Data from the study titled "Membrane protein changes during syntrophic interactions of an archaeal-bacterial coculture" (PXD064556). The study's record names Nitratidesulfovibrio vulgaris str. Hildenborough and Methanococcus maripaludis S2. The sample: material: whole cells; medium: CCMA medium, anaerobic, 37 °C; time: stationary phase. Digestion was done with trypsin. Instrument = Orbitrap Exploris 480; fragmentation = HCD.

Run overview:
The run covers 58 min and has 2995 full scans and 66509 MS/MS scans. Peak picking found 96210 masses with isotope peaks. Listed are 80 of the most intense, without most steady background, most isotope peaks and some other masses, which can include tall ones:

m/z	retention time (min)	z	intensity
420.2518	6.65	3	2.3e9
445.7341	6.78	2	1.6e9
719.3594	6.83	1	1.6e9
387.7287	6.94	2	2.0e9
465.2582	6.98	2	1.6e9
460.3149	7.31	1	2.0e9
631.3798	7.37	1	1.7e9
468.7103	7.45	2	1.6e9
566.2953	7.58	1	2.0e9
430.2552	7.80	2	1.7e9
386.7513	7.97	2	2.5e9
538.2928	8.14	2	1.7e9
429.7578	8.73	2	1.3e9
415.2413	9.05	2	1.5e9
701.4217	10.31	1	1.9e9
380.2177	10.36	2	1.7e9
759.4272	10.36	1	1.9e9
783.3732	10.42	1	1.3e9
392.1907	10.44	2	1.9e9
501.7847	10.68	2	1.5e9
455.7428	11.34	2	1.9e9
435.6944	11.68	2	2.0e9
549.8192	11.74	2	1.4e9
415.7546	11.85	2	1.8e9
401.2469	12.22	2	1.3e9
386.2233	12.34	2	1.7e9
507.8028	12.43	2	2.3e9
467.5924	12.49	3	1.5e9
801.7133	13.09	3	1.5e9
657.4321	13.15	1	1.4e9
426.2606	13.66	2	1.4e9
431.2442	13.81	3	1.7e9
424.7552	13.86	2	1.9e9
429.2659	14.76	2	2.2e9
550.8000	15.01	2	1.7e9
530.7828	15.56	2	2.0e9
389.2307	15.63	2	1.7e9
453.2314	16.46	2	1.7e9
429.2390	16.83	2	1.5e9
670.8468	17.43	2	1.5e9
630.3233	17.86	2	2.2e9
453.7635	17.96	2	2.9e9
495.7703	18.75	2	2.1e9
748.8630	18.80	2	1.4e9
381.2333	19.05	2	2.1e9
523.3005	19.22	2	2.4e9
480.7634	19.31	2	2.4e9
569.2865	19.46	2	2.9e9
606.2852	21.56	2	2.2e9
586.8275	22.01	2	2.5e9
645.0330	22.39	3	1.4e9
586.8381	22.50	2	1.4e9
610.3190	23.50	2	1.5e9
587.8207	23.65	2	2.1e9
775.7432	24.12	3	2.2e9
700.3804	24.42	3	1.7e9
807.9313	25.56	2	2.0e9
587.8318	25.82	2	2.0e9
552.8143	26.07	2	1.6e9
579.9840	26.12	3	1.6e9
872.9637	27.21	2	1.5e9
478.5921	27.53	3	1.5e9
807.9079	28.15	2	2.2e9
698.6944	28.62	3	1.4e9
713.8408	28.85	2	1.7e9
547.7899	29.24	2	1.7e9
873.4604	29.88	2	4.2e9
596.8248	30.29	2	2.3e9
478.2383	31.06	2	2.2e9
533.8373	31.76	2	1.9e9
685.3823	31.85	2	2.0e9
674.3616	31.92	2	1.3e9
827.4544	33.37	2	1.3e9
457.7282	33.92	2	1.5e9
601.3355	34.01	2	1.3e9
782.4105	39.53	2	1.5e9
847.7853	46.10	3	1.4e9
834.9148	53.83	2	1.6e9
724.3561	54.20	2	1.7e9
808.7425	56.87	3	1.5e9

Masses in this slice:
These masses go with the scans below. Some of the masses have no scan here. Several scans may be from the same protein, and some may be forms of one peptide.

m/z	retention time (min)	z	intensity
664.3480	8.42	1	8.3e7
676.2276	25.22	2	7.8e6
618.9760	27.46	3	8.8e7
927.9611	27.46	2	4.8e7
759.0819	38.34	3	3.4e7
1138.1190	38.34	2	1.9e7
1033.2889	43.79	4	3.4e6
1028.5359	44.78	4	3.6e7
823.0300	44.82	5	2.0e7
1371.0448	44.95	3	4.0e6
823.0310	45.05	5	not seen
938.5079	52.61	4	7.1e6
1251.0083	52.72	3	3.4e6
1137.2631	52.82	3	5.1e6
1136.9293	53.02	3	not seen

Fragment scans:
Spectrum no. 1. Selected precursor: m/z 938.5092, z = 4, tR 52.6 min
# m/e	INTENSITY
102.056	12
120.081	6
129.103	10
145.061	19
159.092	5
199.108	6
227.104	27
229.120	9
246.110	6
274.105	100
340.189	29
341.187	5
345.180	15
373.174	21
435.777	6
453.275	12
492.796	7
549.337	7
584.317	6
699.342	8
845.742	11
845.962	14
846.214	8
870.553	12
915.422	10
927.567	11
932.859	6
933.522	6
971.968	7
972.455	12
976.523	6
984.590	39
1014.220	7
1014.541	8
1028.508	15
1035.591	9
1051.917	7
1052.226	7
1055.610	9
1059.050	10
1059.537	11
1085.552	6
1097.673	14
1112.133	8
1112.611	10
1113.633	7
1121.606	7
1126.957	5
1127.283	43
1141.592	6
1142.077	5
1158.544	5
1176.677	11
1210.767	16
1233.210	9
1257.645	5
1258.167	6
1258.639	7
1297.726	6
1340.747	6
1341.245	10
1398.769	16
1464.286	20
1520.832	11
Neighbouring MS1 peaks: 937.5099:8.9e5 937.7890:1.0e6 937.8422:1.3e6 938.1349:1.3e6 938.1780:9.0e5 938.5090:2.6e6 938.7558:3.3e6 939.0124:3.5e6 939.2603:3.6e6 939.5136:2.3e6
Best hit: SGEVPEIIMDSEIELDEADKNLILIGGPVANKLTK
ID confidence: 45%
Alternatives: SGEVPEILMDSEIELDEADKNLILIGGPVANKLTK, probability 45%
These differ only by I and L, which have the same mass.
Explained peaks under the best match: 102.06 is immonium E, 129.10 is y1-H2O, 145.06 is b2, 246.11 is a3, 274.11 is b3, 340.19 is int PEI, 345.18 is a4, 373.17 is b4, 435.78 is y8++, 453.28 is int PEII, 492.80 is y10++, 549.34 is y11++, 584.32 is int PEIIM, 699.34 is int PEIIMD, 870.55 is y8, 927.57 is y9, 984.59 is y10, 1097.67 is y11, 1126.96 is y31+++, 1158.54 is b11, 1210.77 is y12, 1340.75 is y25++, 1341.25 is y25++ M+1

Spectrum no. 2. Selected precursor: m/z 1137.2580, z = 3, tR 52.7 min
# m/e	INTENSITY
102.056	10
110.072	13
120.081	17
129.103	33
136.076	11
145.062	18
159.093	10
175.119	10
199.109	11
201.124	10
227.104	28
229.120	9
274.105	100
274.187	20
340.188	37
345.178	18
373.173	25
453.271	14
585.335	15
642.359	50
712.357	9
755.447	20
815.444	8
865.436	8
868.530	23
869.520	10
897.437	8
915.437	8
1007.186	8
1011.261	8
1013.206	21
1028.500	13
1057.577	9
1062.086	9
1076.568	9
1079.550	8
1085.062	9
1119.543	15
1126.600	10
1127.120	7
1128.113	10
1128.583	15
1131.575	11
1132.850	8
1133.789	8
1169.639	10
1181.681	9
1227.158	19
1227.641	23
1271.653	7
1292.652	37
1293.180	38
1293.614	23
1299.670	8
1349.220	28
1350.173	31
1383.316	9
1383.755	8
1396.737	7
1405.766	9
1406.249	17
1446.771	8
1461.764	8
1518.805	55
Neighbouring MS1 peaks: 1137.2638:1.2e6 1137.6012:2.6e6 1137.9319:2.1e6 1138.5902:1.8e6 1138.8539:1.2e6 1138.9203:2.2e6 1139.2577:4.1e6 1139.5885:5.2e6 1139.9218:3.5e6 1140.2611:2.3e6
Best hit: SGEVPEIIMDSEIELDEADKNLILIGGPVANK at M+1
ID confidence: 45%
Alternatives: SGEVPEILMDSEIELDEADKNLILIGGPVANK at M+1, probability 45%
These differ only by I and L, which have the same mass.
Explained peaks under the best match: 102.06 is immonium E, 129.10 is y1-H2O, 145.06 is b2, 199.11 is int PE-CO, 201.12 is int EV-CO, 227.10 is int PE, 229.12 is int EV, 274.11 is b3, 340.19 is int PEI, 345.18 is a4, 373.17 is b4, 453.27 is int PEII, 585.34 is y6, 642.36 is y7, 712.36 is b7, 755.45 is y8, 868.53 is y9, 1169.64 is y22++, 1227.16 is y23++, 1349.22 is y25++, 1396.74 is y26-H2O++, 1405.77 is y26++, 1461.76 is y27-NH3++, 1518.81 is y28++

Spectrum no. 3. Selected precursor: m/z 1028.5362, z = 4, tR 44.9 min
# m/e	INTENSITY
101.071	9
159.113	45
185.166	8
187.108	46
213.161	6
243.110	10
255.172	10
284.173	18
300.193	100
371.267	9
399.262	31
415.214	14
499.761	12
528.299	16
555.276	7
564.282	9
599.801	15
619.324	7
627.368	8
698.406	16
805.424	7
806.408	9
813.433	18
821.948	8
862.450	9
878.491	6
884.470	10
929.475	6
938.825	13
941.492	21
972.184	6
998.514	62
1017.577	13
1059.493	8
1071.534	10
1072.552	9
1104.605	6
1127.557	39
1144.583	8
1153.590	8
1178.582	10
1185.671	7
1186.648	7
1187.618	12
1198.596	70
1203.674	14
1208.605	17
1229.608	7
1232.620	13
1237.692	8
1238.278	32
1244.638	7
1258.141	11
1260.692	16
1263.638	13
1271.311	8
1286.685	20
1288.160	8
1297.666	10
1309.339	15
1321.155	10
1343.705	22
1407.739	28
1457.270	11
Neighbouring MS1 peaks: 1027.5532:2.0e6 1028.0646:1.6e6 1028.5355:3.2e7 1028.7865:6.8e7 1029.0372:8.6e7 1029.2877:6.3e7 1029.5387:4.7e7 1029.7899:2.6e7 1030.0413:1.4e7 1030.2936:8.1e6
Best hit: SVIVPLDHGVSVGPIDGLVDMRDTVNQVAEGGADAVLMHK
ID confidence: 99%
Alternatives: none
Explained peaks: 101.07 is immonium Q, 159.11 is a2, 185.17 is int VI-CO, 187.11 is b2, 213.16 is int VI, 243.11 is int NQ, 284.17 is y2, 300.19 is b3, 371.27 is a4, 399.26 is b4, 415.21 is y3, 499.76 is y10++, 528.30 is y4, 555.28 is y11-H2O++, 564.28 is y11++, 599.80 is y12++, 619.32 is int PLDHGV, 627.37 is y5, 698.41 is y6, 813.43 is y7, 821.95 is b17++, 878.49 is b18++, 884.47 is y8, 938.83 is b27+++, 941.49 is y9, 998.51 is y10, 1017.58 is b10, 1071.53 is y20++, 1104.61 is b11, 1127.56 is y11, 1178.58 is y22++, 1185.67 is b12-H2O, 1198.60 is y12, 1203.67 is b12, 1260.69 is b13, 1263.64 is y24++, 1271.31 is y37+++, 1286.69 is b25++, 1297.67 is y13, 1321.16 is y25++, 1343.71 is b26++, 1407.74 is b27++, 1457.27 is b28++

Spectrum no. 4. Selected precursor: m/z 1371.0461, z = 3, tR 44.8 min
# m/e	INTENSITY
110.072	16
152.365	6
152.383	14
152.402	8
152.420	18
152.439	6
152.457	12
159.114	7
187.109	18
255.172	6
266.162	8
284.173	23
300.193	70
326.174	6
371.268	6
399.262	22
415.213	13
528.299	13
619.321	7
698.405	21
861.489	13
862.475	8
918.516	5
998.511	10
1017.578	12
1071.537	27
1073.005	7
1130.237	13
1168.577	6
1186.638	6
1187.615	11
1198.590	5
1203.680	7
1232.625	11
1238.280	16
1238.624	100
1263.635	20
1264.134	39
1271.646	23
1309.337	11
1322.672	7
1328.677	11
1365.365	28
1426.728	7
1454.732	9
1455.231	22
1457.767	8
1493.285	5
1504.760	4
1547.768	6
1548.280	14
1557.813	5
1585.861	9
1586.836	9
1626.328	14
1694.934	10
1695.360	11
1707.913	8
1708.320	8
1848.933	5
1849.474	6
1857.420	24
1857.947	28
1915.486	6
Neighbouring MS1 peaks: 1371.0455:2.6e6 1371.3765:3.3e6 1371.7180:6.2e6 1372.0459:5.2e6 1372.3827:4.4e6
The same neutral mass as scan 3, in a different charge state and at about the same time. Shared peaks include scan 3's y2, y3, y4, y6, y10, y12, y20++ and y24++.
Best hit: SVIVPLDHGVSVGPIDGLVDMRDTVNQVAEGGADAVLMHK
ID confidence: 90%
Alternatives: none
Explained peaks: 110.07 is immonium H, 159.11 is a2, 187.11 is b2, 266.16 is y2-H2O, 284.17 is y2, 300.19 is b3, 326.17 is int PLD, 371.27 is a4, 399.26 is b4, 415.21 is y3, 528.30 is y4, 619.32 is int PLDHGV, 698.41 is y6, 861.49 is b8, 918.52 is b9, 998.51 is y10, 1017.58 is b10, 1071.54 is y20++, 1186.64 is b23++, 1198.59 is y12, 1203.68 is b12, 1263.64 is y24++, 1264.13 is y24++ M+1, 1365.37 is parent-NH3+++, 1454.73 is y28++, 1455.23 is y28++ M+1, 1547.77 is y30++, 1548.28 is b30-H2O++, 1585.86 is b16, 1848.93 is b37++

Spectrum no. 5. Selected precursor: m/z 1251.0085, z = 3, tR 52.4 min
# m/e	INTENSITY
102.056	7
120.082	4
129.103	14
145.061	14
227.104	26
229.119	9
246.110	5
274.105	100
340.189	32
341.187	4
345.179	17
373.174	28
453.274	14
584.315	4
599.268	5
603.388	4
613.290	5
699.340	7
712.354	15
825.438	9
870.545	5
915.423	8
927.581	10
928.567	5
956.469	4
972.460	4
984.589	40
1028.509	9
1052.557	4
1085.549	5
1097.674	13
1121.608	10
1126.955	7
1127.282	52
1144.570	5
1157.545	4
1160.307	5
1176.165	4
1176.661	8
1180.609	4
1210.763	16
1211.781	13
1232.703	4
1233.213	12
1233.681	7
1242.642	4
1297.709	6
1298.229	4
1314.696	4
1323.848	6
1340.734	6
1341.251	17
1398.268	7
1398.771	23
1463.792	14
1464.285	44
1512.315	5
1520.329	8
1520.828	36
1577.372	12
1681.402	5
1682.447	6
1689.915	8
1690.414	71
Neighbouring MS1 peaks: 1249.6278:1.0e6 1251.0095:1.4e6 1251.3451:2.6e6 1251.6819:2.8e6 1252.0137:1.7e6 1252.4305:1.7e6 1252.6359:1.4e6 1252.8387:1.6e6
Best hit: SGEVPEIIMDSEIELDEADKNLILIGGPVANKLTK
ID confidence: 45%
Alternatives: SGEVPEILMDSEIELDEADKNLILIGGPVANKLTK, probability 45%
These differ only by I and L, which have the same mass.
Explained peaks under the best match: 102.06 is immonium E, 129.10 is y1-H2O, 145.06 is b2, 246.11 is a3, 274.11 is b3, 340.19 is int PEI, 345.18 is a4, 373.17 is b4, 453.27 is int PEII, 584.32 is int PEIIM, 599.27 is b6, 603.39 is y5, 699.34 is int PEIIMD, 712.35 is b7, 825.44 is b8, 870.55 is y8, 927.58 is y9, 956.47 is b9, 984.59 is y10, 1097.67 is y11, 1176.17 is y22++, 1176.66 is y22++ M+1, 1210.76 is y12, 1232.70 is y23++, 1323.85 is y13, 1340.73 is y25++, 1398.27 is y26++, 1463.79 is y27++, 1464.29 is y27++ M+1, 1520.33 is y28++, 1681.40 is y31-NH3++, 1689.92 is y31++

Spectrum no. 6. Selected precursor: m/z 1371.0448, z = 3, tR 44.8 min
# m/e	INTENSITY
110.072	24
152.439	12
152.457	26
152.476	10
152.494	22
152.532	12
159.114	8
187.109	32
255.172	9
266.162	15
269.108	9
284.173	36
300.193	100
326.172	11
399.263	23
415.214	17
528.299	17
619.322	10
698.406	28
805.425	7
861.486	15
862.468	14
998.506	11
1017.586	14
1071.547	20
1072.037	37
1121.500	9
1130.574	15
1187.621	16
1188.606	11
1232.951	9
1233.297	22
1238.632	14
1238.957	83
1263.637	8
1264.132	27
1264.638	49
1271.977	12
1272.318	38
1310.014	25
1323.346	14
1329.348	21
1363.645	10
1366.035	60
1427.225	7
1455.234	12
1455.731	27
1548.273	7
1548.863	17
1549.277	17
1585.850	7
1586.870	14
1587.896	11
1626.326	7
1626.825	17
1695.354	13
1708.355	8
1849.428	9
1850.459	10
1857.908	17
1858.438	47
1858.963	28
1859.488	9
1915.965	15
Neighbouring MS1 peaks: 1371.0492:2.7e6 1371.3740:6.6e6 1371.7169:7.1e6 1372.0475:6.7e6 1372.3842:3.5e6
Same neutral mass as scan 3, in a different charge state and at about the same time. Recurring here: that scan's b4, b10, y2, y3, y4, y6, y10 and y24++.
Best hit: SVIVPLDHGVSVGPIDGLVDMRDTVNQVAEGGADAVLMHK
ID confidence: 90%
Alternatives: none
Explained peaks: 110.07 is immonium H, 159.11 is a2, 187.11 is b2, 266.16 is y2-H2O, 284.17 is y2, 300.19 is b3, 326.17 is int PLD, 399.26 is b4, 415.21 is y3, 528.30 is y4, 619.32 is int PLDHGV, 698.41 is y6, 861.49 is b8, 998.51 is y10, 1017.59 is b10, 1263.64 is y24++

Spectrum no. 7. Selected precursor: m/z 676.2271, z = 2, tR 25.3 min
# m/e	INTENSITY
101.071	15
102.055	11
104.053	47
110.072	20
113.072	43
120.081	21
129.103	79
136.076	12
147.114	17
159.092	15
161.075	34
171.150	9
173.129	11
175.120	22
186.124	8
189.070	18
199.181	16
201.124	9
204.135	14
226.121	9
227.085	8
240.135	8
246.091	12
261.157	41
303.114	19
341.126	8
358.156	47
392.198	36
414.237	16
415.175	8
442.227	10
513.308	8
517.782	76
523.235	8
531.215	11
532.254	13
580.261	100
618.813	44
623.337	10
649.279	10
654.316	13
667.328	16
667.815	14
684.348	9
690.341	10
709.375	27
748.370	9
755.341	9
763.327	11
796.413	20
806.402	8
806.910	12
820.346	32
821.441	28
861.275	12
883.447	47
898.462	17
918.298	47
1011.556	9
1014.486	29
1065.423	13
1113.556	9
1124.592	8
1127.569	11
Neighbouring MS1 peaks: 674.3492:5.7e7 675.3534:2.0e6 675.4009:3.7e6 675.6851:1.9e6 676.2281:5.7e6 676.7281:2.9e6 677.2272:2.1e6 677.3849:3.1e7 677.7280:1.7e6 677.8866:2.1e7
Best hit: unknown

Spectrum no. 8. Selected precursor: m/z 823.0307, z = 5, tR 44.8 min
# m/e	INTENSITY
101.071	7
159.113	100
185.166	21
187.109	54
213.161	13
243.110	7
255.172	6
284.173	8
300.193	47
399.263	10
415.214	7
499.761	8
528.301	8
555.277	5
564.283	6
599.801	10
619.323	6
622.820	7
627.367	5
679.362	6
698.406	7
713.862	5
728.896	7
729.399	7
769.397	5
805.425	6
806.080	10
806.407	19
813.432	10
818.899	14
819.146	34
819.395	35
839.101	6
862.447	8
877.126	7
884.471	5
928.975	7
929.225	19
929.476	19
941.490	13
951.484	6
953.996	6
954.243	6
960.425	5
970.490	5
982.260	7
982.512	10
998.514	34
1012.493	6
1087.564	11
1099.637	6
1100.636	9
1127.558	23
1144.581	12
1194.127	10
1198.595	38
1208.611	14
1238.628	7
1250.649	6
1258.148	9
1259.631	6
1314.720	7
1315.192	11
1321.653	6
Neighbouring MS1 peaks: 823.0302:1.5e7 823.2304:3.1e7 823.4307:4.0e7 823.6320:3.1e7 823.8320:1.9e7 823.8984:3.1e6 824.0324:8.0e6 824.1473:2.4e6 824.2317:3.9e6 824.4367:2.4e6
Same neutral mass as scan 4, at another charge and at about the same time. Recurring here: scan 4's b3, b4, y2, y3, y4, y6, y10 and y12.
Best hit: SVIVPLDHGVSVGPIDGLVDMRDTVNQVAEGGADAVLMHK
ID confidence: 90%
Alternatives: none
Explained peaks: 101.07 is immonium Q, 159.11 is a2, 185.17 is int VI-CO, 187.11 is b2, 213.16 is int VI, 243.11 is int NQ, 284.17 is y2, 300.19 is b3, 399.26 is b4, 415.21 is y3, 499.76 is y10++, 528.30 is y4, 555.28 is y11-H2O++, 564.28 is y11++, 599.80 is y12++, 619.32 is int PLDHGV, 627.37 is y5, 698.41 is y6, 813.43 is y7, 884.47 is y8, 941.49 is y9, 998.51 is y10, 1127.56 is y11, 1198.60 is y12

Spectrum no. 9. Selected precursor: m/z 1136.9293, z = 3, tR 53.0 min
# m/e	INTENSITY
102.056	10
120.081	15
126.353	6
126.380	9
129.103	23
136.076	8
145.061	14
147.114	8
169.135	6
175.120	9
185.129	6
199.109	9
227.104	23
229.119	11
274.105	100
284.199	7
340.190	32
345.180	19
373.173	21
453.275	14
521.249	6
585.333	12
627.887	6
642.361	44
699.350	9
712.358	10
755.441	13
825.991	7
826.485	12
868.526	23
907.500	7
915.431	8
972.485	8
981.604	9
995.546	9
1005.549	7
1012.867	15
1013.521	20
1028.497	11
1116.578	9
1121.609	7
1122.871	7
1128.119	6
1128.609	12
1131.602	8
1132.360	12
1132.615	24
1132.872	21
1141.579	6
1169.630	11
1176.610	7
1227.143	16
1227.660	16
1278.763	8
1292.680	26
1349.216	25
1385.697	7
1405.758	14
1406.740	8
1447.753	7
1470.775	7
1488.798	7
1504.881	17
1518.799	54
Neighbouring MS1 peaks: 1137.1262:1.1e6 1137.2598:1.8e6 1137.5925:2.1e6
Best hit: SGEVPEIIMDSEIELDEADKNLILIGGPVANK
ID confidence: 45%
Alternatives: SGEVPEILMDSEIELDEADKNLILIGGPVANK, probability 45%
These differ only by I and L, which have the same mass.
Explained peaks under the best match: 102.06 is immonium E, 129.10 is y1-H2O, 145.06 is b2, 147.11 is y1, 199.11 is int PE-CO, 227.10 is int PE, 229.12 is int EV, 274.11 is b3, 284.20 is int LIG, 340.19 is int PEI, 345.18 is a4, 373.17 is b4, 453.28 is int PEII, 585.33 is y6, 642.36 is y7, 712.36 is b7, 755.44 is y8, 826.49 is y16++, 868.53 is y9, 981.60 is y10, 1169.63 is y22++, 1227.14 is y23++, 1292.68 is y24++, 1349.22 is y25++, 1405.76 is y26++, 1504.88 is y15-H2O, 1518.80 is y28++

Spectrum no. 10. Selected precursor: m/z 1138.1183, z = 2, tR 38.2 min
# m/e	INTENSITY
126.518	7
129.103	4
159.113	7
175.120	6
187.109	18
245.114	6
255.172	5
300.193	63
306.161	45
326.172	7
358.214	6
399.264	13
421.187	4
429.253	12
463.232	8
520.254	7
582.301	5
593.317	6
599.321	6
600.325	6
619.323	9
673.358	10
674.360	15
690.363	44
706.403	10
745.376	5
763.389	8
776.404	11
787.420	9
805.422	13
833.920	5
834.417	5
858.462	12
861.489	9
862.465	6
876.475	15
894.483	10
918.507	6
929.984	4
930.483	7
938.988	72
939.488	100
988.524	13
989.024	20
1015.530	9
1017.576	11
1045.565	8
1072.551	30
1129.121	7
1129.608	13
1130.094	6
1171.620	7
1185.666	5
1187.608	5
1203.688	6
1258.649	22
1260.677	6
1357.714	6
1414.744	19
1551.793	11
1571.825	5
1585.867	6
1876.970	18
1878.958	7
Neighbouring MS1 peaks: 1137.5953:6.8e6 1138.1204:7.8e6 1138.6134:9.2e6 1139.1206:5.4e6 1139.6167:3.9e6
Against scan 6, this peptide measures about 1835.89 Da lighter. Recurring here: that scan's b2, b3, b4, b8 and b10.
Best hit: SVIVPLDHGVSVGPIDGLVDMR
ID confidence: 99%
Alternatives: none
Explained peaks: 159.11 is a2, 175.12 is y1, 187.11 is b2, 300.19 is b3, 306.16 is y2, 326.17 is int PLD, 399.26 is b4, 421.19 is y3, 463.23 is int PLDH, 520.25 is y4, 619.32 is int PLDHGV, 690.36 is y6, 776.40 is y15++, 833.92 is y16++, 834.42 is y16++ M+1, 861.49 is b8, 918.51 is b9, 929.98 is y18-H2O++, 930.48 is y18-NH3++, 938.99 is y18++, 939.49 is y18++ M+1, 988.52 is y19++, 989.02 is y19++ M+1, 1015.53 is y9, 1017.58 is b10, 1072.55 is y10, 1129.12 is parent-H2O++, 1129.61 is parent-NH3++, 1171.62 is y11, 1185.67 is b12-H2O, 1203.69 is b12, 1258.65 is y12, 1357.71 is y13, 1414.74 is y14, 1551.79 is y15, 1585.87 is b16, 1876.97 is y18

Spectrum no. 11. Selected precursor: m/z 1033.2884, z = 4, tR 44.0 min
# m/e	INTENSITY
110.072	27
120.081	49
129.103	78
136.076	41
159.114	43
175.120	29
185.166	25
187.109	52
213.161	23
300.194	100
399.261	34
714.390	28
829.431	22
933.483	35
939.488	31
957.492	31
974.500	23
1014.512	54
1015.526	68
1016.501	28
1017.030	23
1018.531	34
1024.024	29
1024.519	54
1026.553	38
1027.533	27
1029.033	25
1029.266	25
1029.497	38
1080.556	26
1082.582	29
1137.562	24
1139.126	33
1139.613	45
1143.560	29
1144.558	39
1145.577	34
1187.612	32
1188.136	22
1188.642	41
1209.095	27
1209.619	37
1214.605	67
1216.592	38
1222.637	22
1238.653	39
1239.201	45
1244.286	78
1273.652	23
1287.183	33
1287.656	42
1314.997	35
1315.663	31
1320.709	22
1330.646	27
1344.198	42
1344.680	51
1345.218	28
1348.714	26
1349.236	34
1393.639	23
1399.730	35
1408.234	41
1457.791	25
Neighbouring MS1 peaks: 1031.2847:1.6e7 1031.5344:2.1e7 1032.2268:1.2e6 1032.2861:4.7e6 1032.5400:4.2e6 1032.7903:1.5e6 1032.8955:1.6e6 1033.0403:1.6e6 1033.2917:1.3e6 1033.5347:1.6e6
Best hit: SVIVPLDHGVSVGPIDGLVDMRDTVN[Deamidated]QVAEGGADAVLM[Oxidation]HK at M+2
ID confidence: 40%
Alternatives: SVIVPLDHGVSVGPIDGLVDMRDTVNQVAEGGADAVLM[Oxidation]HK at M+3, probability 30%; SVIVPLDHGVSVGPIDGLVDMRDTVNQVAEGGADAVLMH[Oxidation]K at M+3, probability 10%
Explained peaks under the best match: 110.07 is immonium H, 129.10 is y1-H2O, 159.11 is a2, 187.11 is b2, 300.19 is b3, 399.26 is b4, 714.39 is y6, 829.43 is y7, 939.49 is y9-H2O, 957.49 is y9, 1014.51 is y10, 1143.56 is y11, 1144.56 is y11 M+1, 1214.61 is y12, 1344.20 is b26++, 1399.73 is b27-NH3++, 1408.23 is b27++

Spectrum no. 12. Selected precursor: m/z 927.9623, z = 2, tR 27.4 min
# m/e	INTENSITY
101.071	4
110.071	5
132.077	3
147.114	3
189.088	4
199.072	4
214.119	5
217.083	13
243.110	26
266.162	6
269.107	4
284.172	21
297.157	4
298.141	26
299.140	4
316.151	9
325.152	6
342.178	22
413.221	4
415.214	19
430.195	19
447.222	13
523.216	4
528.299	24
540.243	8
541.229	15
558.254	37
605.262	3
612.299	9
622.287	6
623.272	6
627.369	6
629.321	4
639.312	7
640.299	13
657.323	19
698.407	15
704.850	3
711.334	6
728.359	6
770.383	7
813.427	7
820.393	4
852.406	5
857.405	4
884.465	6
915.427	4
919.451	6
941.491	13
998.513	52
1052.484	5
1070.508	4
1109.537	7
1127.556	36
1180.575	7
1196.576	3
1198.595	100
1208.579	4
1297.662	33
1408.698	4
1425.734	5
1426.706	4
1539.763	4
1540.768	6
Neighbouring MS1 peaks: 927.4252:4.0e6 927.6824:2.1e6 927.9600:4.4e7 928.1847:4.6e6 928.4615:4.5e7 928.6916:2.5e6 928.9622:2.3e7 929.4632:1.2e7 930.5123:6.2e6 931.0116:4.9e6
Compared with scan 6, this peptide measures about 2256.20 Da lighter. The peaks in common include that scan's y2, y3, y4, y6 and y10.
Best hit: DTVNQVAEGGADAVLMHK
ID confidence: 99%
Alternatives: none
Explained peaks: 101.07 is immonium Q, 110.07 is immonium H, 147.11 is y1, 189.09 is a2, 199.07 is b2-H2O, 214.12 is int VN, 217.08 is b2, 243.11 is int NQ, 266.16 is y2-H2O, 269.11 is int MH, 284.17 is y2, 298.14 is b3-H2O, 316.15 is b3, 342.18 is int VNQ, 415.21 is y3, 430.20 is b4, 528.30 is y4, 540.24 is b5-H2O, 541.23 is b5-NH3, 558.25 is b5, 627.37 is y5, 639.31 is b6-H2O, 640.30 is b6-NH3, 657.32 is b6, 698.41 is y6, 704.85 is y14-NH3++, 711.33 is b7-NH3, 728.36 is b7, 770.38 is y15++, 813.43 is y7, 857.41 is b8, 884.47 is y8, 919.45 is parent-NH3++, 941.49 is y9, 998.51 is y10, 1109.54 is y11-H2O, 1127.56 is y11, 1180.58 is y12-H2O, 1198.60 is y12, 1297.66 is y13, 1408.70 is y14-NH3, 1539.76 is y15, 1540.77 is y15 M+1

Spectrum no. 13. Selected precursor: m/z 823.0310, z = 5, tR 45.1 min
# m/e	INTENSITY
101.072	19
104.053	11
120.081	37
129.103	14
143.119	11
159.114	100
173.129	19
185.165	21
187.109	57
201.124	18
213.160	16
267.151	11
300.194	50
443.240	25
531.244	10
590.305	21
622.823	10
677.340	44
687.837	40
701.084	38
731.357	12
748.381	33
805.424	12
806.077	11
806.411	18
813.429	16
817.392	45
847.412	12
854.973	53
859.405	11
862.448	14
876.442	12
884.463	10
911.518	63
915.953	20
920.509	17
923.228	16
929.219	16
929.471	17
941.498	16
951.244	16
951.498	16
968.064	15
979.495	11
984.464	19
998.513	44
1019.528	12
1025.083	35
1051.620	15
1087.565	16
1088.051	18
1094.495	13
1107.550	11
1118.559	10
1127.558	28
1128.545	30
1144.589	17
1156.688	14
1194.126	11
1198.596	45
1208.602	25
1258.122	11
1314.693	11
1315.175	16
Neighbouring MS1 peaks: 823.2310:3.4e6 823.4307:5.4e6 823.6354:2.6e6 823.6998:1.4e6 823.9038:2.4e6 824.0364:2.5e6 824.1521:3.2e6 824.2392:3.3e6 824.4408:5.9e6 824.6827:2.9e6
The same precursor as scan 8 and at about the same time. Recurring here: that scan's b2, b3, y7, y8, y9, y10, y11 and y12.
Best hit: SVIVPLDHGVSVGPIDGLVDMRDTVNQVAEGGADAVLMHK
ID confidence: 60%
Alternatives: none
Explained peaks: 101.07 is immonium Q, 104.05 is immonium M, 129.10 is y1-H2O, 159.11 is a2, 187.11 is b2, 300.19 is b3, 813.43 is y7, 884.46 is y8, 941.50 is y9, 998.51 is y10, 1127.56 is y11, 1198.60 is y12

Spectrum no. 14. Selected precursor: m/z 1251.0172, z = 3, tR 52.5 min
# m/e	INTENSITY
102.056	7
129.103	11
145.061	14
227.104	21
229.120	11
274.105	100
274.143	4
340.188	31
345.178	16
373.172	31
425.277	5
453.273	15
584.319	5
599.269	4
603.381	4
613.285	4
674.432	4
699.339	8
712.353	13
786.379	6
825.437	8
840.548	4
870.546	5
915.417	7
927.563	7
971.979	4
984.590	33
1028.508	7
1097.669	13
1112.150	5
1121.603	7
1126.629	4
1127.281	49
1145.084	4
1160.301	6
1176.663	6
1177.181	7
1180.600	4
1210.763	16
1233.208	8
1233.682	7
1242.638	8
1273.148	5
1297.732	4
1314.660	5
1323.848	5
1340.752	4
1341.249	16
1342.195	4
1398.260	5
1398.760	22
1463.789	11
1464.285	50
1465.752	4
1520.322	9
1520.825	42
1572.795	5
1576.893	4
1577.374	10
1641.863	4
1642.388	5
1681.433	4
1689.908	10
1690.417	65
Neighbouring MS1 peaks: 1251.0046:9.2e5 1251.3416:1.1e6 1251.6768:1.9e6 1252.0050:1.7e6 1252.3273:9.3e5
Best hit: SGEVPEIIMDSEIELDEADKNLILIGGPVANKLTK
ID confidence: 45%
Alternatives: SGEVPEILMDSEIELDEADKNLILIGGPVANKLTK, probability 45%
These differ only by I and L, which have the same mass.
Explained peaks under the best match: 102.06 is immonium E, 129.10 is y1-H2O, 145.06 is b2, 274.11 is b3, 340.19 is int PEI, 345.18 is a4, 373.17 is b4, 453.27 is int PEII, 599.27 is b6, 603.38 is y5, 674.43 is y6, 699.34 is int PEIIMD, 712.35 is b7, 825.44 is b8, 870.55 is y8, 927.56 is y9, 984.59 is y10, 1097.67 is y11, 1210.76 is y12, 1323.85 is y13, 1340.75 is y25++, 1398.26 is y26++, 1463.79 is y27++, 1520.32 is y28++, 1689.91 is y31++

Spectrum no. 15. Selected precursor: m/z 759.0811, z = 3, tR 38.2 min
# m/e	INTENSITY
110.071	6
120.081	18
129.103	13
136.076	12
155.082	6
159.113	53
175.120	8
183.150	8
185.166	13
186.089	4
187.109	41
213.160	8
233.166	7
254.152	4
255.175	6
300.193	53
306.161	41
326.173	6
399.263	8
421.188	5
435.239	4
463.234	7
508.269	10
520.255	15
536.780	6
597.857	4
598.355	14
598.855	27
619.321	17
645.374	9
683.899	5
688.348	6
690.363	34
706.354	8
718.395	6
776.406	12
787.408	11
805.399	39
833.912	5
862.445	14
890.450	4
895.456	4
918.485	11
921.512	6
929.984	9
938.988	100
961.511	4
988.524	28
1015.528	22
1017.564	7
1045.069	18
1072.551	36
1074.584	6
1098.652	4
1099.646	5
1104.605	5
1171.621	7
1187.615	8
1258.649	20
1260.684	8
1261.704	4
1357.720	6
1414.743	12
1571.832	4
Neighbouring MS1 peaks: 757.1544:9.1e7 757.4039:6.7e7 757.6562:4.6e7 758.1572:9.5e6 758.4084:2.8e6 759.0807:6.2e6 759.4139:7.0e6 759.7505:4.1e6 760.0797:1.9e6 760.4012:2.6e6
The same neutral mass as scan 10, in a different charge state and at about the same time. Shared peaks include scan 10's y11, y12, y13, y14, y15++, y16++, y18++ and y19++.
Best hit: SVIVPLDHGVSVGPIDGLVDMR
ID confidence: 99%
Alternatives: none
Explained peaks: 110.07 is immonium H, 155.08 is int GP, 159.11 is a2, 175.12 is y1, 185.17 is int VI-CO, 187.11 is b2, 213.16 is int VI, 254.15 is int VGP, 300.19 is b3, 306.16 is y2, 326.17 is int PLD, 399.26 is b4, 421.19 is y3, 463.23 is int PLDH, 508.27 is y9++, 520.26 is y4, 536.78 is y10++, 619.32 is int PLDHGV, 690.36 is y6, 776.41 is y15++, 805.40 is y7, 833.91 is y16++, 918.49 is y8, 929.98 is y18-H2O++, 938.99 is y18++, 988.52 is y19++, 1015.53 is y9, 1045.07 is y20++, 1072.55 is y10, 1104.61 is b11, 1171.62 is y11, 1258.65 is y12, 1357.72 is y13, 1414.74 is y14

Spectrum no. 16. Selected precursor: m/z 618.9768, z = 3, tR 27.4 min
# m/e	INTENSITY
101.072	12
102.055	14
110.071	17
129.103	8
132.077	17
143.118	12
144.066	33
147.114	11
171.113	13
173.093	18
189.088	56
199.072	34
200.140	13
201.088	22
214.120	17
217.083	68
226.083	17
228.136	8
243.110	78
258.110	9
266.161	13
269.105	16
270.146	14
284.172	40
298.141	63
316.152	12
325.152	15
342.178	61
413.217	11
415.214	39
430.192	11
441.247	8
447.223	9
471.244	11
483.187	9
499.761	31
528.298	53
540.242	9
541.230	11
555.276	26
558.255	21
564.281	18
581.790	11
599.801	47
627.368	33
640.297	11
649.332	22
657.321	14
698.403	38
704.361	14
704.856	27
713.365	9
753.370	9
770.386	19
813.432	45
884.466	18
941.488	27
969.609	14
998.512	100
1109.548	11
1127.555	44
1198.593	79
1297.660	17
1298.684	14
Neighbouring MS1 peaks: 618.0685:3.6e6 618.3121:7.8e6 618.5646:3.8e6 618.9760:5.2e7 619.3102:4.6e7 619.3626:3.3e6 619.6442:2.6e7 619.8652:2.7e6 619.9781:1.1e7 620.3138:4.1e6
The same neutral mass as scan 12, at another charge and at about the same time. Shared peaks include that scan's y7, y8, y9, y10, y11, y12, y13 and y15++.
Best hit: DTVNQVAEGGADAVLMHK
ID confidence: 99%
Alternatives: none
Explained peaks: 101.07 is immonium Q, 102.06 is immonium E, 110.07 is immonium H, 129.10 is y1-H2O, 143.12 is int VA-CO, 147.11 is y1, 171.11 is int VA, 173.09 is int AE-CO, 189.09 is a2, 199.07 is b2-H2O, 200.14 is int QV-CO, 201.09 is int AE, 214.12 is int VN, 217.08 is b2, 228.14 is int QV, 243.11 is int NQ, 258.11 is int AEG, 266.16 is y2-H2O, 269.11 is int MH, 284.17 is y2, 298.14 is b3-H2O, 316.15 is b3, 342.18 is int VNQ, 413.22 is int NQVA, 415.21 is y3, 430.19 is b4, 441.25 is int VNQV, 471.24 is y9++, 499.76 is y10++, 528.30 is y4, 540.24 is b5-H2O, 541.23 is b5-NH3, 555.28 is y11-H2O++, 558.26 is b5, 564.28 is y11++, 599.80 is y12++, 627.37 is y5, 640.30 is b6-NH3, 649.33 is y13++, 657.32 is b6, 698.40 is y6, 704.36 is y14-H2O++, 704.86 is y14-NH3++, 713.37 is y14++, 770.39 is y15++, 813.43 is y7, 884.47 is y8, 941.49 is y9, 998.51 is y10, 1109.55 is y11-H2O, 1127.56 is y11, 1198.59 is y12, 1297.66 is y13

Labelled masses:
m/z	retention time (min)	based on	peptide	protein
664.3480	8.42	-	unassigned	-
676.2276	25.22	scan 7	unassigned	-
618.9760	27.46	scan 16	DTVNQVAEGGADAVLMHK	2-amino-3,7-dideoxy-D-threo-hept-6-ulosonate synthase (Q72EV8)
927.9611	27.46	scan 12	DTVNQVAEGGADAVLMHK	2-amino-3,7-dideoxy-D-threo-hept-6-ulosonate synthase (Q72EV8)
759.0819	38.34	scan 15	SVIVPLDHGVSVGPIDGLVDMR	2-amino-3,7-dideoxy-D-threo-hept-6-ulosonate synthase (Q72EV8)
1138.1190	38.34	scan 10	SVIVPLDHGVSVGPIDGLVDMR	2-amino-3,7-dideoxy-D-threo-hept-6-ulosonate synthase (Q72EV8)
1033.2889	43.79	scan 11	SVIVPLDHGVSVGPIDGLVDMRDTVN[Deamidated]QVAEGGADAVLM[Oxidation]HK at M+2 (modification uncertain)	2-amino-3,7-dideoxy-D-threo-hept-6-ulosonate synthase (Q72EV8)
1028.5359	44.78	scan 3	SVIVPLDHGVSVGPIDGLVDMRDTVNQVAEGGADAVLMHK	2-amino-3,7-dideoxy-D-threo-hept-6-ulosonate synthase (Q72EV8)
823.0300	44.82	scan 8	SVIVPLDHGVSVGPIDGLVDMRDTVNQVAEGGADAVLMHK	2-amino-3,7-dideoxy-D-threo-hept-6-ulosonate synthase (Q72EV8)
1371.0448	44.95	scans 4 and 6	SVIVPLDHGVSVGPIDGLVDMRDTVNQVAEGGADAVLMHK	2-amino-3,7-dideoxy-D-threo-hept-6-ulosonate synthase (Q72EV8)
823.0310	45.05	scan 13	SVIVPLDHGVSVGPIDGLVDMRDTVNQVAEGGADAVLMHK (uncertain)	2-amino-3,7-dideoxy-D-threo-hept-6-ulosonate synthase (Q72EV8), if the peptide is right
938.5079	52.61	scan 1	SGEVPEIIMDSEIELDEADKNLILIGGPVANKLTK (I or L uncertain)	S-layer protein (TIGR01564 family) (Q6LZQ5)
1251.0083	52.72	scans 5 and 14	SGEVPEIIMDSEIELDEADKNLILIGGPVANKLTK (I or L uncertain)	S-layer protein (TIGR01564 family) (Q6LZQ5)
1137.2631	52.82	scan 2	SGEVPEIIMDSEIELDEADKNLILIGGPVANK at M+1 (I or L uncertain)	S-layer protein (TIGR01564 family) (Q6LZQ5)
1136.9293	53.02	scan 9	SGEVPEIIMDSEIELDEADKNLILIGGPVANK (I or L uncertain)	S-layer protein (TIGR01564 family) (Q6LZQ5)

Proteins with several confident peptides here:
- Scans 1, 2, 5, 9 and 14: 2 peptides of S-layer protein (TIGR01564 family) (MMP0569, Q6LZQ5, Methanococcus maripaludis). These scans cover residues 442-476 of its 528 residues.
- Scans 3, 4, 6, 8, 10, 11, 12, 15 and 16: 3 peptides of 2-amino-3,7-dideoxy-D-threo-hept-6-ulosonate synthase (DVU_0460, Q72EV8, Nitratidesulfovibrio vulgaris). These scans cover residues 20-59 of its 266 residues. Scan 13 may belong here too.